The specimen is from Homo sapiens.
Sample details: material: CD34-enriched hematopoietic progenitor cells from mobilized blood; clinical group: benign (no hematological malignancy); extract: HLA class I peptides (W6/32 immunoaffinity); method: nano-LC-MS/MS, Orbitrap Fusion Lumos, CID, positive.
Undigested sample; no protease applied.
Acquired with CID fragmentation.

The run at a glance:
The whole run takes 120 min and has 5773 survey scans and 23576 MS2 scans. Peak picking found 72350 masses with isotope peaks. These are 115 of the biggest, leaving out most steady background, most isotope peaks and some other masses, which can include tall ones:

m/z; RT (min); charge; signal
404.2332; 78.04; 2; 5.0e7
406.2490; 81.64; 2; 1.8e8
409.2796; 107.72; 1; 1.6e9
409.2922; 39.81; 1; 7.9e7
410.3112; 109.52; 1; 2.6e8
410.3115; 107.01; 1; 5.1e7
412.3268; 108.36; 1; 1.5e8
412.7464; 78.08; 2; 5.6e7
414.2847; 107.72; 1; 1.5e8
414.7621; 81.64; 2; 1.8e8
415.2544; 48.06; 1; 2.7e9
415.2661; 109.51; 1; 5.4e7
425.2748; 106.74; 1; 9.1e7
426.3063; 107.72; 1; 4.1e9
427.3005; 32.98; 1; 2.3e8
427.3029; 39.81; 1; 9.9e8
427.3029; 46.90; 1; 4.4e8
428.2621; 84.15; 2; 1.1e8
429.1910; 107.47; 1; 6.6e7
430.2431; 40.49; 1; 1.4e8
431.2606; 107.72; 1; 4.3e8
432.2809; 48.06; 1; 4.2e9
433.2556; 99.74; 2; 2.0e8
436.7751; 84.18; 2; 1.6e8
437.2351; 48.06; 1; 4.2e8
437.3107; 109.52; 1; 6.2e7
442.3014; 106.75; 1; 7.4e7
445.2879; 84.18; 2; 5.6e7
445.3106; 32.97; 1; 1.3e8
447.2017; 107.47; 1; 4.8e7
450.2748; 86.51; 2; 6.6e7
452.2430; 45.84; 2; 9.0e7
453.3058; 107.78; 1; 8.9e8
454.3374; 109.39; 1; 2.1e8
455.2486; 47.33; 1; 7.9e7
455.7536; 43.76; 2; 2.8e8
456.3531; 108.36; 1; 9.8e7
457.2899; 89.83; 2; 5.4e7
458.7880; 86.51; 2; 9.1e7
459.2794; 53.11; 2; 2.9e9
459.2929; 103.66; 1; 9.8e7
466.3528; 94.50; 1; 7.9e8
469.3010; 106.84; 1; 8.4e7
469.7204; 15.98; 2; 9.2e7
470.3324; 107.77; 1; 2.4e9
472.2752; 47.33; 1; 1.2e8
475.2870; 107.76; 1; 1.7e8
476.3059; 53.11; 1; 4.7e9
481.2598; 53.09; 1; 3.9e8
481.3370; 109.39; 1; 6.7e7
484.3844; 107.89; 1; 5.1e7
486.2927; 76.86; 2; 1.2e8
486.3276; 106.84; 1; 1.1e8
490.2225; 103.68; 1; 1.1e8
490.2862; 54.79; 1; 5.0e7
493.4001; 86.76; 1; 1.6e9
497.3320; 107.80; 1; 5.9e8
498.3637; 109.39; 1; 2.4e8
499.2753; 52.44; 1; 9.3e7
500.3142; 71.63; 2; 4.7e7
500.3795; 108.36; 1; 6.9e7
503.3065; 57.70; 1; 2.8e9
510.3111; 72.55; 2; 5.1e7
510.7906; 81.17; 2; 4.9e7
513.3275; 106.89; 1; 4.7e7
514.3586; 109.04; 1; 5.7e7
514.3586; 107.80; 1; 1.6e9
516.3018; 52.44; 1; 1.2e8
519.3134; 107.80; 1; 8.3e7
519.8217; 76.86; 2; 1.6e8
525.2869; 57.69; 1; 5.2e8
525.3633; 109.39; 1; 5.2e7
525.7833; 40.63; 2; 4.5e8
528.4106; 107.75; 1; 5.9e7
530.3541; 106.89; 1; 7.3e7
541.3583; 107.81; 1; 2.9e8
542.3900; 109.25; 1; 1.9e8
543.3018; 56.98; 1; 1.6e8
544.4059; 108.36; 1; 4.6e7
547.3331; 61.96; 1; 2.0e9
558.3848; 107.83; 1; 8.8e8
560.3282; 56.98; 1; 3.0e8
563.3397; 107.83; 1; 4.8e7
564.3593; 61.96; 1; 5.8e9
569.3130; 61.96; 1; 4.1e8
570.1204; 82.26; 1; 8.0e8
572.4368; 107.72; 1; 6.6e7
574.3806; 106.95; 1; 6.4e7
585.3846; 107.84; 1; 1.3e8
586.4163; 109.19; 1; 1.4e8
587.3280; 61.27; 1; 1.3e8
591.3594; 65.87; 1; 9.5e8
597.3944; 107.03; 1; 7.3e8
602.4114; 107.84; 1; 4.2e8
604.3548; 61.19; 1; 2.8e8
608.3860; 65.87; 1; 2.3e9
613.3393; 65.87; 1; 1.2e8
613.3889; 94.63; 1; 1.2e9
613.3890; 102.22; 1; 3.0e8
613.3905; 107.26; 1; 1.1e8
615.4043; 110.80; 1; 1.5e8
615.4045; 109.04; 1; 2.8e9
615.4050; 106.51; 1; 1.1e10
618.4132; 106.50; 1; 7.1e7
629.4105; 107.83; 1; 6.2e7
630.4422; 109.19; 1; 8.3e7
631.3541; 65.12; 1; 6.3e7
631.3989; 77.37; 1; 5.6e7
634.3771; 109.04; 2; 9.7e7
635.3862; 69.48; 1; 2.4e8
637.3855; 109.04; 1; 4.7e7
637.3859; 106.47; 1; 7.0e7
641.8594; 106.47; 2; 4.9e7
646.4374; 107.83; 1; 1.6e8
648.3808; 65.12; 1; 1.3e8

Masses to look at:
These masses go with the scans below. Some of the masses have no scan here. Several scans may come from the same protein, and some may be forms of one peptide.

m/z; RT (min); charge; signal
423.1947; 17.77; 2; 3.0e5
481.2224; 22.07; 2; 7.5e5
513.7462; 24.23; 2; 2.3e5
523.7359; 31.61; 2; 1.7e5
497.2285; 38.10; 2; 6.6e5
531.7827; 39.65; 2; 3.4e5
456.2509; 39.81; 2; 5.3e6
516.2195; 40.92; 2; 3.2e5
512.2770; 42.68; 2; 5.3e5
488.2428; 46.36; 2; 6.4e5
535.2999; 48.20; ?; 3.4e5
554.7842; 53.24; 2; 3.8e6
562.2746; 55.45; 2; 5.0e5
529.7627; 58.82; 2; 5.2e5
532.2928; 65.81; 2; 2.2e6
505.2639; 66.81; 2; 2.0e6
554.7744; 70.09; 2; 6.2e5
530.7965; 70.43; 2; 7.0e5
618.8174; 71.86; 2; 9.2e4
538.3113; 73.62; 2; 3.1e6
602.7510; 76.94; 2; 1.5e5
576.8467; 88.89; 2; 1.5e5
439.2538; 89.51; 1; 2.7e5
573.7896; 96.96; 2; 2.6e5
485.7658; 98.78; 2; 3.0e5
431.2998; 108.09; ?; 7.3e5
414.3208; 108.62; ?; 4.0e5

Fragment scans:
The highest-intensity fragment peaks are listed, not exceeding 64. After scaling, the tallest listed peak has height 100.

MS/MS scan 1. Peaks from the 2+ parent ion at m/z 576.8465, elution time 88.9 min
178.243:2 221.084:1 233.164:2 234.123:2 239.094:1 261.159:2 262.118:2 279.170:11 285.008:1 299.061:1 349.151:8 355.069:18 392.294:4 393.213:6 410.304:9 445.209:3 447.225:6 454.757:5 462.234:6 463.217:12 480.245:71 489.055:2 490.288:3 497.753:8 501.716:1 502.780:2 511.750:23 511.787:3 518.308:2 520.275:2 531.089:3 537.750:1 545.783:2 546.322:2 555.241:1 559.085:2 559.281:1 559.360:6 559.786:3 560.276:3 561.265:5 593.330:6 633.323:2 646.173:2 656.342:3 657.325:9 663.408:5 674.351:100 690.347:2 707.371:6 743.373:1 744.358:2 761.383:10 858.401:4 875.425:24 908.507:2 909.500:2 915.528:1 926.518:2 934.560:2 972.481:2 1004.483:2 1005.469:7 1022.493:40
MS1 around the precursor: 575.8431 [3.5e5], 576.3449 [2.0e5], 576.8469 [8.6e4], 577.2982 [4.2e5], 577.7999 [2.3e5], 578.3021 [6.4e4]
Ranked matches: {"LLPPLESLATV": 0.90}
Protein: Serine/threonine-protein phosphatase 2A 65 kDa regulatory subunit A alpha isoform (PPP2R1A, P30153)
Labelled peaks: y5 at 490.29; y9 at 926.52; b6 at 663.41; b9 at 934.56; y9-H2O at 908.51
Further peaks fit a co-eluting peptide: FLGENISNFL, 2+, precursor 577.30. Ions: b2 at 261.16; y2 at 279.17; y3 at 393.21; b4 at 447.23; y4 at 480.25; b5 at 561.27; y5 at 593.33; b6 at 674.35; y6 at 707.37; b7 at 761.38; b8 at 875.43; b9 at 1022.49

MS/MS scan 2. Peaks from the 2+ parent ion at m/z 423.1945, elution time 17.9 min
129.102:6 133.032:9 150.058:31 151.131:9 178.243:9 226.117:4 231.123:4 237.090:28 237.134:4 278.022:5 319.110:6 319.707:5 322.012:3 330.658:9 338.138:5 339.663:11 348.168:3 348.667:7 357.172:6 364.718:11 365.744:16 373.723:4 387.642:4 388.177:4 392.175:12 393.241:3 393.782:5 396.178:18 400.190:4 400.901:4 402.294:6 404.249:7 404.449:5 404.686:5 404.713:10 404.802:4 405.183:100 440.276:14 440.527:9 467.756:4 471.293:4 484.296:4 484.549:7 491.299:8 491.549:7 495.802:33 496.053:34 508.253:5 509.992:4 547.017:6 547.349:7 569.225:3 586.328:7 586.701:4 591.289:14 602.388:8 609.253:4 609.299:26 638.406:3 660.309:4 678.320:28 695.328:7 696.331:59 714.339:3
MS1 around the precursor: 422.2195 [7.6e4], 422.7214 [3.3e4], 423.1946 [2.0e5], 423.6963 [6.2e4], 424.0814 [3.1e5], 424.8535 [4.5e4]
Ranked matches: {"VHSPSTSM": 0.99}
Protein: Cyclin-dependent kinase 2-associated protein 1 (CDK2AP1, O14519)
Labelled peaks: y1 at 150.06; y2 at 237.09; y3 at 338.14; y6 at 609.25; b2 at 237.13; b5 at 508.25; b6 at 609.30; b7 at 696.33; b7++ at 348.67; b6-H2O at 591.29; b7-H2O at 678.32; b7-H2O++ at 339.66

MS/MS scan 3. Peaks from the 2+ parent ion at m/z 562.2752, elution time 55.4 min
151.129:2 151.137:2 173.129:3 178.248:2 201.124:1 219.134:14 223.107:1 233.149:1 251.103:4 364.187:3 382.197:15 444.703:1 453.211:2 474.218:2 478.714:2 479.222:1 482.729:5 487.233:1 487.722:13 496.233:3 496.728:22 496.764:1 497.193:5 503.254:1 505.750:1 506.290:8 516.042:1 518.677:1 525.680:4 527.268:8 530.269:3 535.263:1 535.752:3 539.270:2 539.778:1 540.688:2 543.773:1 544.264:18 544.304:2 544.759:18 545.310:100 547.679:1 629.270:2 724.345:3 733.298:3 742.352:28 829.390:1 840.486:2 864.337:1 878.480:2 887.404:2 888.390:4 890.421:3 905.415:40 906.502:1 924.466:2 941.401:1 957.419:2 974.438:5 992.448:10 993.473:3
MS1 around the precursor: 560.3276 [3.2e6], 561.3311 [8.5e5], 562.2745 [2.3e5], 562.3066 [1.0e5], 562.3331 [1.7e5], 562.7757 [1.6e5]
Ranked matches: {"QHFDTIYSI": 0.99}
Protein: Condensin complex subunit 1 (NCAPD2, Q15021)
Labelled peaks: y2 at 219.13; y3 at 382.20; b5 at 629.27; b6 at 742.35; b7 at 905.42; b7++ at 453.21; b8 at 992.45; b8++ at 496.73; y2-H2O at 201.12; y3-H2O at 364.19; b6-H2O at 724.35; b7-H2O at 887.40; b7-NH3 at 888.39; b8-H2O at 974.44; b8-H2O++ at 487.72; int. YS-CO at 223.11; int. YS at 251.10

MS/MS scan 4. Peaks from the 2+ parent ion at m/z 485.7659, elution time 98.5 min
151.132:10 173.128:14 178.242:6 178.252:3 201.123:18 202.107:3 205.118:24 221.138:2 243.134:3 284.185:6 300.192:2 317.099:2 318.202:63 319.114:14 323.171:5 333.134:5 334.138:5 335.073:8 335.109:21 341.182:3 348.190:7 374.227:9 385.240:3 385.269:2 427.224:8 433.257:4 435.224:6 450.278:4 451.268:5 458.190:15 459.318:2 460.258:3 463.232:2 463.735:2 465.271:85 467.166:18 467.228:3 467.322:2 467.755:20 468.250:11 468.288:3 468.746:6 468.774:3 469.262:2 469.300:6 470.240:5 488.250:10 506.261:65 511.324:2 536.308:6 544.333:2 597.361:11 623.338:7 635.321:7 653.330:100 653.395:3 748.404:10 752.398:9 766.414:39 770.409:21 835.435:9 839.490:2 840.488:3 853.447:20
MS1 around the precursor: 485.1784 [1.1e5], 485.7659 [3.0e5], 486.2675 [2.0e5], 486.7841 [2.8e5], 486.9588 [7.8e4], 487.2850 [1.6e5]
Ranked matches: {"SIFSAFLSV": 0.99}
Protein: Condensin complex subunit 1 (NCAPD2, Q15021)
Labelled peaks: y2 at 205.12; y3 at 318.20; y4 at 465.27; y5 at 536.31; y6 at 623.34; y7 at 770.41; b2 at 201.12; b3 at 348.19; b4 at 435.22; b5 at 506.26; b6 at 653.33; b7 at 766.41; b8 at 853.45; y3-H2O at 300.19; y7-H2O at 752.40; b5-H2O at 488.25; b6-H2O at 635.32; b7-H2O at 748.40; b8-H2O at 835.44; a2 at 173.13

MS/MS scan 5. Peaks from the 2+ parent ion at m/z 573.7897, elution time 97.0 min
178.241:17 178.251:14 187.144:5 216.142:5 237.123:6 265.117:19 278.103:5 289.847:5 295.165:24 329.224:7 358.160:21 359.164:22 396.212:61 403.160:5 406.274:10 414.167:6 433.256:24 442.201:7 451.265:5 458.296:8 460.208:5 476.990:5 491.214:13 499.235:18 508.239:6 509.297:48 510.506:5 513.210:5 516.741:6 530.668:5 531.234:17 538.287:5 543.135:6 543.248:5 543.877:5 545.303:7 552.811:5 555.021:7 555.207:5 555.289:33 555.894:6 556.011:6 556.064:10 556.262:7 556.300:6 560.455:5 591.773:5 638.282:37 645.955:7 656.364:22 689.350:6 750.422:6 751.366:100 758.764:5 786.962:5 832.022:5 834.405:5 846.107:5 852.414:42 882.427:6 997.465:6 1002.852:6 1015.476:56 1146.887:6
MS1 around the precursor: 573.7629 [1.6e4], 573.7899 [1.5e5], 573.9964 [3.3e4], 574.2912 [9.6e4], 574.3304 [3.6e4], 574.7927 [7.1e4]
Ranked matches: {"FVDEFLTYL": 0.99}
Protein: 1-phosphatidylinositol 4,5-bisphosphate phosphodiesterase gamma-2 (PLCG2, P16885)
Labelled peaks: y2 at 295.17; y3 at 396.21; y4 at 509.30; y5 at 656.36; b4 at 491.21; b5 at 638.28; b6 at 751.37; b7 at 852.41; b8 at 1015.48; y7-H2O at 882.43; b7-H2O at 834.41; b8-H2O at 997.47; int. TY-CO at 237.12; int. TY at 265.12

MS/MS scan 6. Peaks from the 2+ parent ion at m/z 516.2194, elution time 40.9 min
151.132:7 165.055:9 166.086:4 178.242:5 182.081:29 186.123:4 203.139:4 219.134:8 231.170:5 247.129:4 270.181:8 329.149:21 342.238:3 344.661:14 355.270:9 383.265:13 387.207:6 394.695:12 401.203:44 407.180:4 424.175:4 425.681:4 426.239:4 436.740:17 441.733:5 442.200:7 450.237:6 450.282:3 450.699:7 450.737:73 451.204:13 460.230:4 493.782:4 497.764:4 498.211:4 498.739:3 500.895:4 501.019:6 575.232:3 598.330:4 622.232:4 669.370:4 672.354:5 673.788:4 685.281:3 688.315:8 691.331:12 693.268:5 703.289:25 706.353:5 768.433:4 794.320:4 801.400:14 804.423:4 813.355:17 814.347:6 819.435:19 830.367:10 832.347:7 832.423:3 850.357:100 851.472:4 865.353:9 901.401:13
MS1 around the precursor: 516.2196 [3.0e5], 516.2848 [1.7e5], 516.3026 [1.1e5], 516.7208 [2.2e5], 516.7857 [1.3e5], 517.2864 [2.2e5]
Ranked matches: {"NPTSSSEFY": 0.35, "EASSEAQFY": 0.10}
The fragments do not clearly separate these candidates.
Protein: Angiomotin (AMOT, Q4VCS5), if the peptide is right
Labelled peaks for the leading candidate: y1 at 182.08; y2 at 329.15; b7 at 703.29; b8 at 850.36; b7-H2O at 685.28; b8-H2O at 832.35

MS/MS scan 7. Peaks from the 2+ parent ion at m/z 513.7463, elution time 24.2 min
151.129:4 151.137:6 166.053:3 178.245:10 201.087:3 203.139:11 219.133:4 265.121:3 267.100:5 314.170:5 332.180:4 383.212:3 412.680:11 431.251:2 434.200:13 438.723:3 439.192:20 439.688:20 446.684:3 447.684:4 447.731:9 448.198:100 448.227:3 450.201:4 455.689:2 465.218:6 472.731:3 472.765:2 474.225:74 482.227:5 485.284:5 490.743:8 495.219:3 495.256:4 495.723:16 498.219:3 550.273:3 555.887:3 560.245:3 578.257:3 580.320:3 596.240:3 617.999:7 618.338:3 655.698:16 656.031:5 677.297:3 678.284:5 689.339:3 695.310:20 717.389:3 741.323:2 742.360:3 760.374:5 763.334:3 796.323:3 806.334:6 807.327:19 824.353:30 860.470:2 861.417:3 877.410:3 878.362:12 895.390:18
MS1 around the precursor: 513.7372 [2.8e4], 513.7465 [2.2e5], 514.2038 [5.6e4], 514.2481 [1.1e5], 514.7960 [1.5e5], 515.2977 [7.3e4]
Ranked matches: {"QHQSDVEAL": 0.95}
Protein: TRIO and F-actin-binding protein (TRIOBP, Q9H2D6)
Labelled peaks: y2 at 203.14; y3 at 332.18; y4 at 431.25; b5 at 596.24; b6 at 695.31; b7 at 824.35; b7++ at 412.68; b8 at 895.39; b8++ at 448.20; y3-H2O at 314.17; b6-H2O at 677.30; b6-NH3 at 678.28; b7-NH3 at 807.33; b8-NH3 at 878.36; b8-H2O++ at 439.19; b8-NH3++ at 439.69; int. EA at 201.09

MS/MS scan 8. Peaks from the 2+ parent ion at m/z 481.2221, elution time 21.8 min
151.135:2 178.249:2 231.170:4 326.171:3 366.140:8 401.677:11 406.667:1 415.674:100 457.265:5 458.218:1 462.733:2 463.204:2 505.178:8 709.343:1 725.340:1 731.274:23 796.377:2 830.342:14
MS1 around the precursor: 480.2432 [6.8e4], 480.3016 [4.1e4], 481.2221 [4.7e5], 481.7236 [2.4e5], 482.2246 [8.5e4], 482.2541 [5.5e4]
Ranked matches: {"HHDDPEVL": 0.90}
Protein: Importin subunit alpha-1 (KPNA2, P52292)
Labelled peaks: y2 at 231.17; y4 at 457.27; b4 at 505.18; b6 at 731.27; b6++ at 366.14; b7 at 830.34; b7++ at 415.67; b7-H2O++ at 406.67; int. PEV at 326.17

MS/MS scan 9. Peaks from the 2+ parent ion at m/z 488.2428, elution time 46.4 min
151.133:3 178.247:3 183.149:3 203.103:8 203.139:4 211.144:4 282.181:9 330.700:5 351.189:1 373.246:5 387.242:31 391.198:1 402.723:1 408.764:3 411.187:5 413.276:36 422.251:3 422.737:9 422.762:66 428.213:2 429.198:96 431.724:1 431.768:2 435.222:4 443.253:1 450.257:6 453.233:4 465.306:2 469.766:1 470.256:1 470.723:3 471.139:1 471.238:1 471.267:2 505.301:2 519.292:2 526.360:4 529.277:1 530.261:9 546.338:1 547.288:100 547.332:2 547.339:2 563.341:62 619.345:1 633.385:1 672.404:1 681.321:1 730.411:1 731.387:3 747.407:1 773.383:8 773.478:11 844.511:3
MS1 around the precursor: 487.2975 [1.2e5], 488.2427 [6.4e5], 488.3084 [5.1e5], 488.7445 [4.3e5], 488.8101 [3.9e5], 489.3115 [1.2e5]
Ranked matches: {"YLNGVPEPS": 0.90}
Protein: KH domain-containing, RNA-binding, signal transduction-associated protein 1 (KHDRBS1, Q07666)
Labelled peaks: y2 at 203.10; y4 at 429.20; b3 at 391.20; b5 at 547.29; b7 at 773.38; y4-H2O at 411.19; y7-H2O at 681.32; b5-H2O at 529.28; b5-NH3 at 530.26; a5 at 519.29
Further peaks fit a co-eluting peptide: RGHVLPLAL, 2+, precursor 488.31. Ions: y2 at 203.14; b3 at 351.19; y4 at 413.28; b4 at 450.26; y5 at 526.36; b5 at 563.34; b7 at 773.48; b8 at 844.51

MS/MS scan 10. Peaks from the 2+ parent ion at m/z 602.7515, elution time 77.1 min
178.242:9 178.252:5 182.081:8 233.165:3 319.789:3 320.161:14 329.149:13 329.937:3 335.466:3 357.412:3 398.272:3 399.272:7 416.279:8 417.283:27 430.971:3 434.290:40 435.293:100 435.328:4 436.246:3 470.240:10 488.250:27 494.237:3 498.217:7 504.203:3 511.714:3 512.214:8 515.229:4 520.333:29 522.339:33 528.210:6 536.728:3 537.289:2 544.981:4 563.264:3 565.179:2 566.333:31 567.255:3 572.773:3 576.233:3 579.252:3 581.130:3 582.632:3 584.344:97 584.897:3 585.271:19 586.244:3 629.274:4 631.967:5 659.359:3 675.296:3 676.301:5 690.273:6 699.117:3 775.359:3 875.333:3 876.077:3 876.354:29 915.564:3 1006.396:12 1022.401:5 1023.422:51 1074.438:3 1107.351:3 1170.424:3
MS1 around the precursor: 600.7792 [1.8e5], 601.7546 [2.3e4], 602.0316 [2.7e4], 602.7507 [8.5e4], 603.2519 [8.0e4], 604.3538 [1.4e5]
Ranked matches: {"APYDENWFY": 0.99}
Protein: Small ribosomal subunit protein eS19 (RPS19, P39019)
Labelled peaks: y1 at 182.08; y2 at 329.15; y3 at 515.23; y4 at 629.27; b5 at 576.23; b6 at 690.27; b7 at 876.35; b8 at 1023.42; b8-NH3 at 1006.40

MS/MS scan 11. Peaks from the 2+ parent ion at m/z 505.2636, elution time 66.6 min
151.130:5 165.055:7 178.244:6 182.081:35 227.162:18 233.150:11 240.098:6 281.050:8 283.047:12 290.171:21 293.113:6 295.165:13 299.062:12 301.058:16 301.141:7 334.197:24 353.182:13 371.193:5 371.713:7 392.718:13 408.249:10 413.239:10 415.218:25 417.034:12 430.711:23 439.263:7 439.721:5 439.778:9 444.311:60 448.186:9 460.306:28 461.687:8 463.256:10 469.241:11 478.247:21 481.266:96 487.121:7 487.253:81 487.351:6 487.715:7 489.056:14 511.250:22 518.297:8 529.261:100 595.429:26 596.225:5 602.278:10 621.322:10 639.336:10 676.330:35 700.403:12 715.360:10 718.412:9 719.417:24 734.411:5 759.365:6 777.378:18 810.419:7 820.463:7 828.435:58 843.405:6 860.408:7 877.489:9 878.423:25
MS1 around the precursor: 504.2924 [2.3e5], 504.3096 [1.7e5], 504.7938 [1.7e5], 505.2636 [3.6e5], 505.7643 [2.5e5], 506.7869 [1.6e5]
Ranked matches: {"EQLGTFTTL": 0.99}
Protein: Serine/threonine-protein phosphatase 2A 65 kDa regulatory subunit A alpha isoform (PPP2R1A, P30153)
Labelled peaks: y2 at 233.15; y3 at 334.20; y4 at 481.27; y6 at 639.34; b3 at 371.19; b5 at 529.26; b6 at 676.33; b7 at 777.38; b8 at 878.42; y4-H2O at 463.26; y6-H2O at 621.32; y7-H2O at 734.41; b2-H2O at 240.10; b3-H2O at 353.18; b5-H2O at 511.25; b7-H2O at 759.37; b8-H2O at 860.41

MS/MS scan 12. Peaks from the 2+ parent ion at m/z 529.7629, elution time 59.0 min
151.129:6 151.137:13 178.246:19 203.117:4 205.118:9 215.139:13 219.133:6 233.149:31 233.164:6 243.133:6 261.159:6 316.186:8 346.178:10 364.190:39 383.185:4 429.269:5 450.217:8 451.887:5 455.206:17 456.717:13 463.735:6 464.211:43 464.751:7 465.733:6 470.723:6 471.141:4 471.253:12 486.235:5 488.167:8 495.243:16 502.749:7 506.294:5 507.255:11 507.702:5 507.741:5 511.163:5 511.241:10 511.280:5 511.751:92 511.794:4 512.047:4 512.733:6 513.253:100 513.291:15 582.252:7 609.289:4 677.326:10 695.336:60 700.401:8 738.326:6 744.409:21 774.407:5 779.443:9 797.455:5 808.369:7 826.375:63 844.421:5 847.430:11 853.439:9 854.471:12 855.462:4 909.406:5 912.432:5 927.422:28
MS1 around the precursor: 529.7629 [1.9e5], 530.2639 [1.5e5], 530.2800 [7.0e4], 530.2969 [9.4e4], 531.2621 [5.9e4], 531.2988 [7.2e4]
Ranked matches: {"EHSDLIMTL": 0.99}
Protein: Protein furry homolog (FRY, Q5TBA9)
Labelled peaks: y2 at 233.15; y3 at 364.19; b5 at 582.25; b6 at 695.34; b7 at 826.38; b8 at 927.42; b8++ at 464.21; y2-H2O at 215.14; y3-H2O at 346.18; y7-H2O at 774.41; b6-H2O at 677.33; b7-H2O at 808.37; b8-H2O at 909.41; b8-H2O++ at 455.21

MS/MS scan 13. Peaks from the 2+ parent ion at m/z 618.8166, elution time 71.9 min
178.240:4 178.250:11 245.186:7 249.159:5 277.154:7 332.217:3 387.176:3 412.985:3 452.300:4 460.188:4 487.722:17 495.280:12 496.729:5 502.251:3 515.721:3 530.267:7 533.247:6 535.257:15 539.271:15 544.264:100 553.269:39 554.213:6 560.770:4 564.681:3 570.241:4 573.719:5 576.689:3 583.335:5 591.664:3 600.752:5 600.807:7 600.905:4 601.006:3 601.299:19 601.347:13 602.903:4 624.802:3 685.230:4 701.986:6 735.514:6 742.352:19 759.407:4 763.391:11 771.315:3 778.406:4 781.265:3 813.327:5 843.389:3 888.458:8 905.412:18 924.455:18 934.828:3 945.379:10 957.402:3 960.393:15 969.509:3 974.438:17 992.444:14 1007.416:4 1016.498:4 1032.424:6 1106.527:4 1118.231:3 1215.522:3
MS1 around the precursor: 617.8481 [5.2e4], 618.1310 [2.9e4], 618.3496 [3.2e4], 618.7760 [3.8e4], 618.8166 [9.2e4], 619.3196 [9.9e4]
Relative to scan 3, this peptide measures about 113.08 Da heavier. Shared peaks include that scan's b6, b7, b8 and b8++. Shifted by that mass: scan 3's y2 to 332.22 (y3 here), y3 to 495.28 (y4 here).
Ranked matches: {"QHFDTIYSIL": 0.90}
Protein: Condensin complex subunit 1 (NCAPD2, Q15021)
Labelled peaks: y2 at 245.19; y3 at 332.22; y4 at 495.28; b6 at 742.35; b7 at 905.41; b8 at 992.44; b8++ at 496.73; b9++ at 553.27; b8-H2O at 974.44; b8-H2O++ at 487.72; b9-H2O++ at 544.26; int. IY-CO at 249.16; int. IY at 277.15

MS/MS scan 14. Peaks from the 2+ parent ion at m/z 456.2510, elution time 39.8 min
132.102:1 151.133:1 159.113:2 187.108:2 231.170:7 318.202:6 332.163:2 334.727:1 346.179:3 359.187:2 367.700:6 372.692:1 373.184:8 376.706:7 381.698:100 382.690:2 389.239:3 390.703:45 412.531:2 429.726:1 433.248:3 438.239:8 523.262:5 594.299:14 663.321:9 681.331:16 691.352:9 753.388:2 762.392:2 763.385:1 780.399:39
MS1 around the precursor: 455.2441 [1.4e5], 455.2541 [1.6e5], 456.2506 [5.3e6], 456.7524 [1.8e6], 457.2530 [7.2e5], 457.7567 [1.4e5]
Ranked matches: {"AHSNLASVL": 0.99}
Protein: UDP-N-acetylglucosamine--peptide N-acetylglucosaminyltransferase 110 kDa subunit (OGT, O15294)
Labelled peaks: y1 at 132.10; y2 at 231.17; y3 at 318.20; y4 at 389.24; b5 at 523.26; b6 at 594.30; b7 at 681.33; b8 at 780.40; b8++ at 390.70; b7-H2O at 663.32; b7-H2O++ at 332.16; b8-H2O at 762.39; b8-H2O++ at 381.70; int. SV-CO at 159.11; int. SV at 187.11

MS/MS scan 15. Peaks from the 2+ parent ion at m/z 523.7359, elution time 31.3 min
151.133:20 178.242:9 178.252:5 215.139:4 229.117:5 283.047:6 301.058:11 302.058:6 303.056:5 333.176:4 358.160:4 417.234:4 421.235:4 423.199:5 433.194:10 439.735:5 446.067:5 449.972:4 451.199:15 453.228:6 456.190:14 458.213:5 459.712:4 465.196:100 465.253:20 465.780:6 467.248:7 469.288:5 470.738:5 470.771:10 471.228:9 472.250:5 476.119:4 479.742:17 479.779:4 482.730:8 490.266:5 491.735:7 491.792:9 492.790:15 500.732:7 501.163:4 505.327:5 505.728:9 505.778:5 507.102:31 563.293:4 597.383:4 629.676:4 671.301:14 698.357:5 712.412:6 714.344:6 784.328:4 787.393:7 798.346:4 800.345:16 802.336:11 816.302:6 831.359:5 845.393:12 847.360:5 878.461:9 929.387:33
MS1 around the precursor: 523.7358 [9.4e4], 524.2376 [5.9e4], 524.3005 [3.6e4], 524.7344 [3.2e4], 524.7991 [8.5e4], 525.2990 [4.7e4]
Ranked matches: {"LMAHAM(ox)EEV": 0.99}
Protein: KH domain-containing, RNA-binding, signal transduction-associated protein 1 (KHDRBS1, Q07666)
Labelled peaks: y7 at 802.34; b4 at 453.23; b6 at 671.30; b7 at 800.35; b8 at 929.39; b8++ at 465.20; y2-H2O at 229.12; y3-H2O at 358.16; y7-H2O at 784.33; b8-H2O++ at 456.19; parent-CH4SO++ at 491.74

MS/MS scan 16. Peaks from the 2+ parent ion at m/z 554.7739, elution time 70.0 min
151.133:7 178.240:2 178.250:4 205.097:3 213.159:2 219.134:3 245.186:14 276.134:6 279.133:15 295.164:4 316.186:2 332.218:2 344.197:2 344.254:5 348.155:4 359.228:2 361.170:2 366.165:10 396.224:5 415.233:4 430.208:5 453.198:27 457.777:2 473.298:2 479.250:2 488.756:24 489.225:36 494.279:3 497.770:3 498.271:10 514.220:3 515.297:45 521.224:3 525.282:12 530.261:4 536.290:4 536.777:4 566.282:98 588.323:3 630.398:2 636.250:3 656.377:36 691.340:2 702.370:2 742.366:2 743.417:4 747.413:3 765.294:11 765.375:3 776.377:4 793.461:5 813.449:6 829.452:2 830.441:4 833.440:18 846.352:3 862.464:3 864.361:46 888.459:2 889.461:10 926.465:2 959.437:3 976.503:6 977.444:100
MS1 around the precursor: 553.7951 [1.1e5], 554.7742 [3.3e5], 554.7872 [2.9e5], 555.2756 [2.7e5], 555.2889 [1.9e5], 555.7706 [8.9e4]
Ranked matches: {"IYDEDEVLL": 0.99}
Protein: Serine/threonine-protein phosphatase 2A 65 kDa regulatory subunit A alpha isoform (PPP2R1A, P30153) (or a close relative)
Labelled peaks: y2 at 245.19; y3 at 344.25; y4 at 473.30; y5 at 588.32; b4 at 521.22; b5 at 636.25; b6 at 765.29; b7 at 864.36; b8 at 977.44; b7-H2O at 846.35; b8-H2O at 959.44

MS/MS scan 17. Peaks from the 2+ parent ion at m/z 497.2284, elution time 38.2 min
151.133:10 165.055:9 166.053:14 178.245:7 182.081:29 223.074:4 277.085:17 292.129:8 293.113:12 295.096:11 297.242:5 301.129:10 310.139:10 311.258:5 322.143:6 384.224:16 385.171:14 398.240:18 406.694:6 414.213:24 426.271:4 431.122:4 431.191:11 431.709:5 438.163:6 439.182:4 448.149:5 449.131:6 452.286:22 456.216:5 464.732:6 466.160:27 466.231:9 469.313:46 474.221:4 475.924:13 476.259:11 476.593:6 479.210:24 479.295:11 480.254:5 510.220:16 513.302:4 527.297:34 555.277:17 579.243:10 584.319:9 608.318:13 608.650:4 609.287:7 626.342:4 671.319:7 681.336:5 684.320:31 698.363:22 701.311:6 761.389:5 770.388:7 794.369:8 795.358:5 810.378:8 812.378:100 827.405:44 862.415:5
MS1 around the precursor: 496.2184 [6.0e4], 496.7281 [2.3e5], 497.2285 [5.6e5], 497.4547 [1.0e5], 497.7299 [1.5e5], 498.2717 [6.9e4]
Ranked matches: {"SPAEVAEQY": 0.99}
Protein: UDP-N-acetylglucosamine--peptide N-acetylglucosaminyltransferase 110 kDa subunit (OGT, O15294)
Labelled peaks: y1 at 182.08; y2 at 310.14; y3 at 439.18; y4 at 510.22; y5 at 609.29; b4 at 385.17; b6 at 555.28; b7 at 684.32; b8 at 812.38; y2-H2O at 292.13; y2-NH3 at 293.11; b5-H2O at 466.23; b8-H2O at 794.37; b8-NH3 at 795.36
Further peaks fit a co-eluting peptide: YHILGNEM(ox), 2+, precursor 496.73. Ions: y1 at 166.05; y2 at 295.10; b2 at 301.13; b3 at 414.21; y4 at 466.16; b4 at 527.30; y5 at 579.24; b5 at 584.32; b6 at 698.36; b7 at 827.41

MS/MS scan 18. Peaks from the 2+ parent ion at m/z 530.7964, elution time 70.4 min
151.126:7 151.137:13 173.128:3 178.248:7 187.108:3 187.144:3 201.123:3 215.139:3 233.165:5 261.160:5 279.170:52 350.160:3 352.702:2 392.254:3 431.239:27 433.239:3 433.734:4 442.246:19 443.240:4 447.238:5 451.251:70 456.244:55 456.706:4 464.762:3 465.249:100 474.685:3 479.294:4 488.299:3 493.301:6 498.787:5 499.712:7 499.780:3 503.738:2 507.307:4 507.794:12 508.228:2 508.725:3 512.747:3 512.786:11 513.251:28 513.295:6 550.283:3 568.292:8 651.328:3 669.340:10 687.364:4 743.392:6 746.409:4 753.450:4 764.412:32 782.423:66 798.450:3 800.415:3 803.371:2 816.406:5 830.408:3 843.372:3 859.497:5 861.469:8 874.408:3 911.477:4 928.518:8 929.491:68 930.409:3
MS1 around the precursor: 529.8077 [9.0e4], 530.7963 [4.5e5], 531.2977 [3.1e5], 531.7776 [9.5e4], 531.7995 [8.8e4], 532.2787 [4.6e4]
Ranked matches: {"MLHSVTLFL": 0.99}
Protein: Secretory carrier-associated membrane protein 2 (SCAMP2, O15127)
Labelled peaks: y2 at 279.17; y3 at 392.25; y4 at 493.30; b5 at 568.29; b6 at 669.34; b7 at 782.42; b8 at 929.49; b8++ at 465.25; y2-H2O at 261.16; y7-H2O at 798.45; b5-H2O at 550.28; b6-H2O at 651.33; b7-H2O at 764.41; b8-H2O at 911.48; b8-H2O++ at 456.24; int. VT-CO at 173.13; int. SV at 187.11; int. TL-CO at 187.14; int. VT at 201.12; int. TL at 215.14

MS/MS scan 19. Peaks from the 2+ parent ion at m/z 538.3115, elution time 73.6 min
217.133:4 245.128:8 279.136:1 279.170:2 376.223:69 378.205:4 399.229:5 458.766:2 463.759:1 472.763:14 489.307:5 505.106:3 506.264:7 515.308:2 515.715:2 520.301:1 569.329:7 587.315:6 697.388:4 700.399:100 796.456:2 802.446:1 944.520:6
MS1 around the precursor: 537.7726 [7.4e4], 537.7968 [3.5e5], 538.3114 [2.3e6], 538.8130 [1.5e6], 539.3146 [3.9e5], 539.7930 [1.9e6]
Ranked matches: {"TRSELLPFL": 0.99}
Protein: Serine/threonine-protein phosphatase 2A 65 kDa regulatory subunit A alpha isoform (PPP2R1A, P30153) (or a close relative)
Labelled peaks: y2 at 279.17; y3 at 376.22; y4 at 489.31; b5 at 587.32; b6 at 700.40; b7++ at 399.23; b8 at 944.52; b8++ at 472.76; b8-H2O++ at 463.76; int. PF-CO at 217.13; int. PF at 245.13

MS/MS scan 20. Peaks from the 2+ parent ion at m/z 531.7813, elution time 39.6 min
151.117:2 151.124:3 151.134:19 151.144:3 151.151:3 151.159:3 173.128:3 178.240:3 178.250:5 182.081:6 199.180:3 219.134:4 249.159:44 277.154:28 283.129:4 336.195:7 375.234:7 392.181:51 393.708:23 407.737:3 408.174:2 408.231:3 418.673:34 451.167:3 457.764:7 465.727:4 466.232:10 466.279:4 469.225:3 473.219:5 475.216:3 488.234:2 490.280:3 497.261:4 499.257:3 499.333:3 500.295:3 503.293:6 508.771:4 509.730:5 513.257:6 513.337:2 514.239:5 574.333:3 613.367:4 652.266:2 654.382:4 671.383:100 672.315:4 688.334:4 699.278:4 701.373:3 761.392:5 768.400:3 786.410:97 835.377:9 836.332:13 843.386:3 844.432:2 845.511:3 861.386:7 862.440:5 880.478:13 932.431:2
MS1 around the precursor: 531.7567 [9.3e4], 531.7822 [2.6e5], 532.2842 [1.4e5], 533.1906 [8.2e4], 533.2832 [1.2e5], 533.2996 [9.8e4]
Ranked matches: {"YLDPAQRSL": 0.99}
Protein: Zinc finger protein 189 (ZNF189, O75820)
Labelled peaks: y2 at 219.13; y3 at 375.23; y4 at 503.29; y5 at 574.33; y6 at 671.38; y6++ at 336.20; y7 at 786.41; y7++ at 393.71; b2 at 277.15; b3 at 392.18; b6 at 688.33; b7 at 844.43; b8++ at 466.23; y7-H2O at 768.40; a2 at 249.16

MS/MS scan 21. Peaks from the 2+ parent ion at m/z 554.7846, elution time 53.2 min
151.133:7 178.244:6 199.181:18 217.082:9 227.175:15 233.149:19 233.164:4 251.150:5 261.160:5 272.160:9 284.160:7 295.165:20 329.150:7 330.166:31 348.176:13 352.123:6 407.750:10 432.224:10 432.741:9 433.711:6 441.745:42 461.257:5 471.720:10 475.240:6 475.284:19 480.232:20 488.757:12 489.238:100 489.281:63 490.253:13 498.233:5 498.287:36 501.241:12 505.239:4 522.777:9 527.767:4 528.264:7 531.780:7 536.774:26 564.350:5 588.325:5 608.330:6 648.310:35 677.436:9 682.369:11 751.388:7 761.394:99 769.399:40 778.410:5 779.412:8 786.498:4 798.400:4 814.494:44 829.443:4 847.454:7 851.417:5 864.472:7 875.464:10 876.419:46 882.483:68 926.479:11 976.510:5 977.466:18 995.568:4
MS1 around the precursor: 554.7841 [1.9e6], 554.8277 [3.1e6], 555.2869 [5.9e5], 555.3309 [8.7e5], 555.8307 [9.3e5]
Ranked matches: {"TRDQFLDTL": 0.99}
Protein: Condensin complex subunit 1 (NCAPD2, Q15021)
Labelled peaks: y2 at 233.15; y3 at 348.18; y4 at 461.26; y5 at 608.33; y7 at 851.42; b4 at 501.24; b5 at 648.31; b6 at 761.39; b7 at 876.42; b8 at 977.47; b8++ at 489.24; y3-H2O at 330.17; b8-H2O++ at 480.23
Further peaks fit a co-eluting peptide: ILLSHLHYL, 2+, precursor 554.83. Ions: b2 at 227.18; y2 at 295.17; y3 at 432.22; b5 at 564.35; b6 at 677.44; y5 at 682.37; y6 at 769.40; b7 at 814.49; y7 at 882.48; y8 at 995.57

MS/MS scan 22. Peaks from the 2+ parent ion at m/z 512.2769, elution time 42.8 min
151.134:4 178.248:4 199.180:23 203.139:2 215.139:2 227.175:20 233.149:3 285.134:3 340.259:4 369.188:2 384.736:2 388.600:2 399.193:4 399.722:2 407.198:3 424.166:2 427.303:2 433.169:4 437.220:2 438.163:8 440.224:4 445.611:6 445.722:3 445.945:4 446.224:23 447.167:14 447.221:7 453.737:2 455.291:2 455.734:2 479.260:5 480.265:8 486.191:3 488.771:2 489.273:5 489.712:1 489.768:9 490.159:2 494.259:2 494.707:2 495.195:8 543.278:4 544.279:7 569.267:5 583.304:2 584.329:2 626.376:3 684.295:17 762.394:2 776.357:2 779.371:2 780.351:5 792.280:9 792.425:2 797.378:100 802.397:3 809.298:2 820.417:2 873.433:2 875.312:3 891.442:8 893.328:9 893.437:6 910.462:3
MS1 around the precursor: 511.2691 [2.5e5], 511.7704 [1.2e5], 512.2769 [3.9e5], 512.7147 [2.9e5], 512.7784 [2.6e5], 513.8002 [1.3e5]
Ranked matches: {"IILDEAHNV": 0.99}
Protein: Transcription termination factor 2 (TTF2, Q9UNY4)
Labelled peaks: y3 at 369.19; y4 at 440.22; y5 at 569.27; y5++ at 285.13; y6 at 684.30; y7 at 797.38; y7++ at 399.19; y8 at 910.46; y8++ at 455.73; b2 at 227.18; b3 at 340.26; b5 at 584.33; b7 at 792.43; b8++ at 453.74; y7-H2O at 779.37; y7-NH3 at 780.35; y8-NH3 at 893.44; y8-NH3++ at 447.22; a2 at 199.18

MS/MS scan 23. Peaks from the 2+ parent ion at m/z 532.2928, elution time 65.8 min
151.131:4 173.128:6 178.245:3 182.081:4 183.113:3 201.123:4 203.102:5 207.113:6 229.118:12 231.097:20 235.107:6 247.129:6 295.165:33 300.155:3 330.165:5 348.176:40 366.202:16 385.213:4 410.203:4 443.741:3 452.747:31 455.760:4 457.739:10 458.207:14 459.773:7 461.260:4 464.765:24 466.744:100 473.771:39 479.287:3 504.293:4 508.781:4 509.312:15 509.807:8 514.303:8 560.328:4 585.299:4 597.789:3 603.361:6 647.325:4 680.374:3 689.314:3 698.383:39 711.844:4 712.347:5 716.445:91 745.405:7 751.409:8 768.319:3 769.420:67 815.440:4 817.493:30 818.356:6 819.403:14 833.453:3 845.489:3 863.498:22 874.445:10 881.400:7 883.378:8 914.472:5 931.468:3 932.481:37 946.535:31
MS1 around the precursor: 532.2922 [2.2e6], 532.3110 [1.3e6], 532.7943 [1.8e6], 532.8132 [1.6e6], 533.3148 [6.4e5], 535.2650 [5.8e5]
Ranked matches: {"ERADLIAYL": 0.95}
Protein: Cytochrome c (CYCS, P99999)
Labelled peaks: y2 at 295.17; y3 at 366.20; y4 at 479.29; b5 at 585.30; b6 at 698.38; b7 at 769.42; b7++ at 385.21; b8 at 932.48; b8++ at 466.74; b6-H2O at 680.37; b7-H2O at 751.41; b8-H2O at 914.47; b8-H2O++ at 457.74; int. ADL at 300.16
Further peaks fit a co-eluting peptide: SLFRVITEV, 2+, precursor 532.31. Ions: b2 at 201.12; y2 at 247.13; y3 at 348.18; y4 at 461.26; b4 at 504.29; y5 at 560.33; b5 at 603.36; b6 at 716.45; b7 at 817.49; y7 at 863.50; b8 at 946.54

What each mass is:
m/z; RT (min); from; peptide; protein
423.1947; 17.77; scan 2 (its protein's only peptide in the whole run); VHSPSTSM; CDK2AP1 (rests on one peptide)
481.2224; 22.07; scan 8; HHDDPEVL; KPNA2
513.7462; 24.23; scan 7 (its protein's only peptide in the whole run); QHQSDVEAL; TRIOBP (rests on one peptide)
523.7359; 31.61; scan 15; LMAHAM(ox)EEV; KHDRBS1
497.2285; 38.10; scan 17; SPAEVAEQY; OGT
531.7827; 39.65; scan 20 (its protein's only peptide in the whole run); YLDPAQRSL; ZNF189 (rests on one peptide)
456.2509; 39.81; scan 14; AHSNLASVL; OGT
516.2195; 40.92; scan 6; NPTSSSEFY (only a guess); AMOT, if the peptide is right
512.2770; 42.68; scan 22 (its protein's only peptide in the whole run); IILDEAHNV; TTF2 (rests on one peptide)
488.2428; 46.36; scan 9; YLNGVPEPS; KHDRBS1
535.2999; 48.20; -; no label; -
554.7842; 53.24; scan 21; TRDQFLDTL; NCAPD2
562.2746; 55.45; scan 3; QHFDTIYSI; NCAPD2
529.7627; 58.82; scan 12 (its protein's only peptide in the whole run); EHSDLIMTL; FRY (rests on one peptide)
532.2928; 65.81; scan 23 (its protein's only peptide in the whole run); ERADLIAYL; CYCS (rests on one peptide)
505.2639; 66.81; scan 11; EQLGTFTTL; PPP2R1A
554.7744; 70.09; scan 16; IYDEDEVLL; PPP2R1A (or a close relative)
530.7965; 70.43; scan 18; MLHSVTLFL; SCAMP2
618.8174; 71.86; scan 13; QHFDTIYSIL; NCAPD2
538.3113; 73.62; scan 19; TRSELLPFL; PPP2R1A (or a close relative)
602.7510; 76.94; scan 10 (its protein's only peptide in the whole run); APYDENWFY; RPS19 (rests on one peptide)
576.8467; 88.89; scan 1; LLPPLESLATV; PPP2R1A
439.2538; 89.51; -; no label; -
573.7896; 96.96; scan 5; FVDEFLTYL; PLCG2
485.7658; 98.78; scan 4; SIFSAFLSV; NCAPD2
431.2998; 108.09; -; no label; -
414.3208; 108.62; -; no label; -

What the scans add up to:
- Scans 1, 11, 16 and 19: 4 peptides of Serine/threonine-protein phosphatase 2A 65 kDa regulatory subunit A alpha isoform (PPP2R1A, P30153). These scans cover residues 47-55, 59-67, 71-79 and 89-99 of its 589 residues. 2 of the peptides could also come from a close relative.
- Scans 3, 4, 13 and 21: 4 peptides of Condensin complex subunit 1 (NCAPD2, Q15021). These scans cover residues 58-67, 361-369 and 1258-1266 of its 1401 residues.
- Scans 9 and 15: 2 peptides of KH domain-containing, RNA-binding, signal transduction-associated protein 1 (KHDRBS1, Q07666). These scans cover residues 243-251 and 273-281 of its 443 residues.
- Scans 14 and 17: 2 peptides of UDP-N-acetylglucosamine--peptide N-acetylglucosaminyltransferase 110 kDa subunit (OGT, O15294). These scans cover residues 363-371 and 684-692 of its 1046 residues.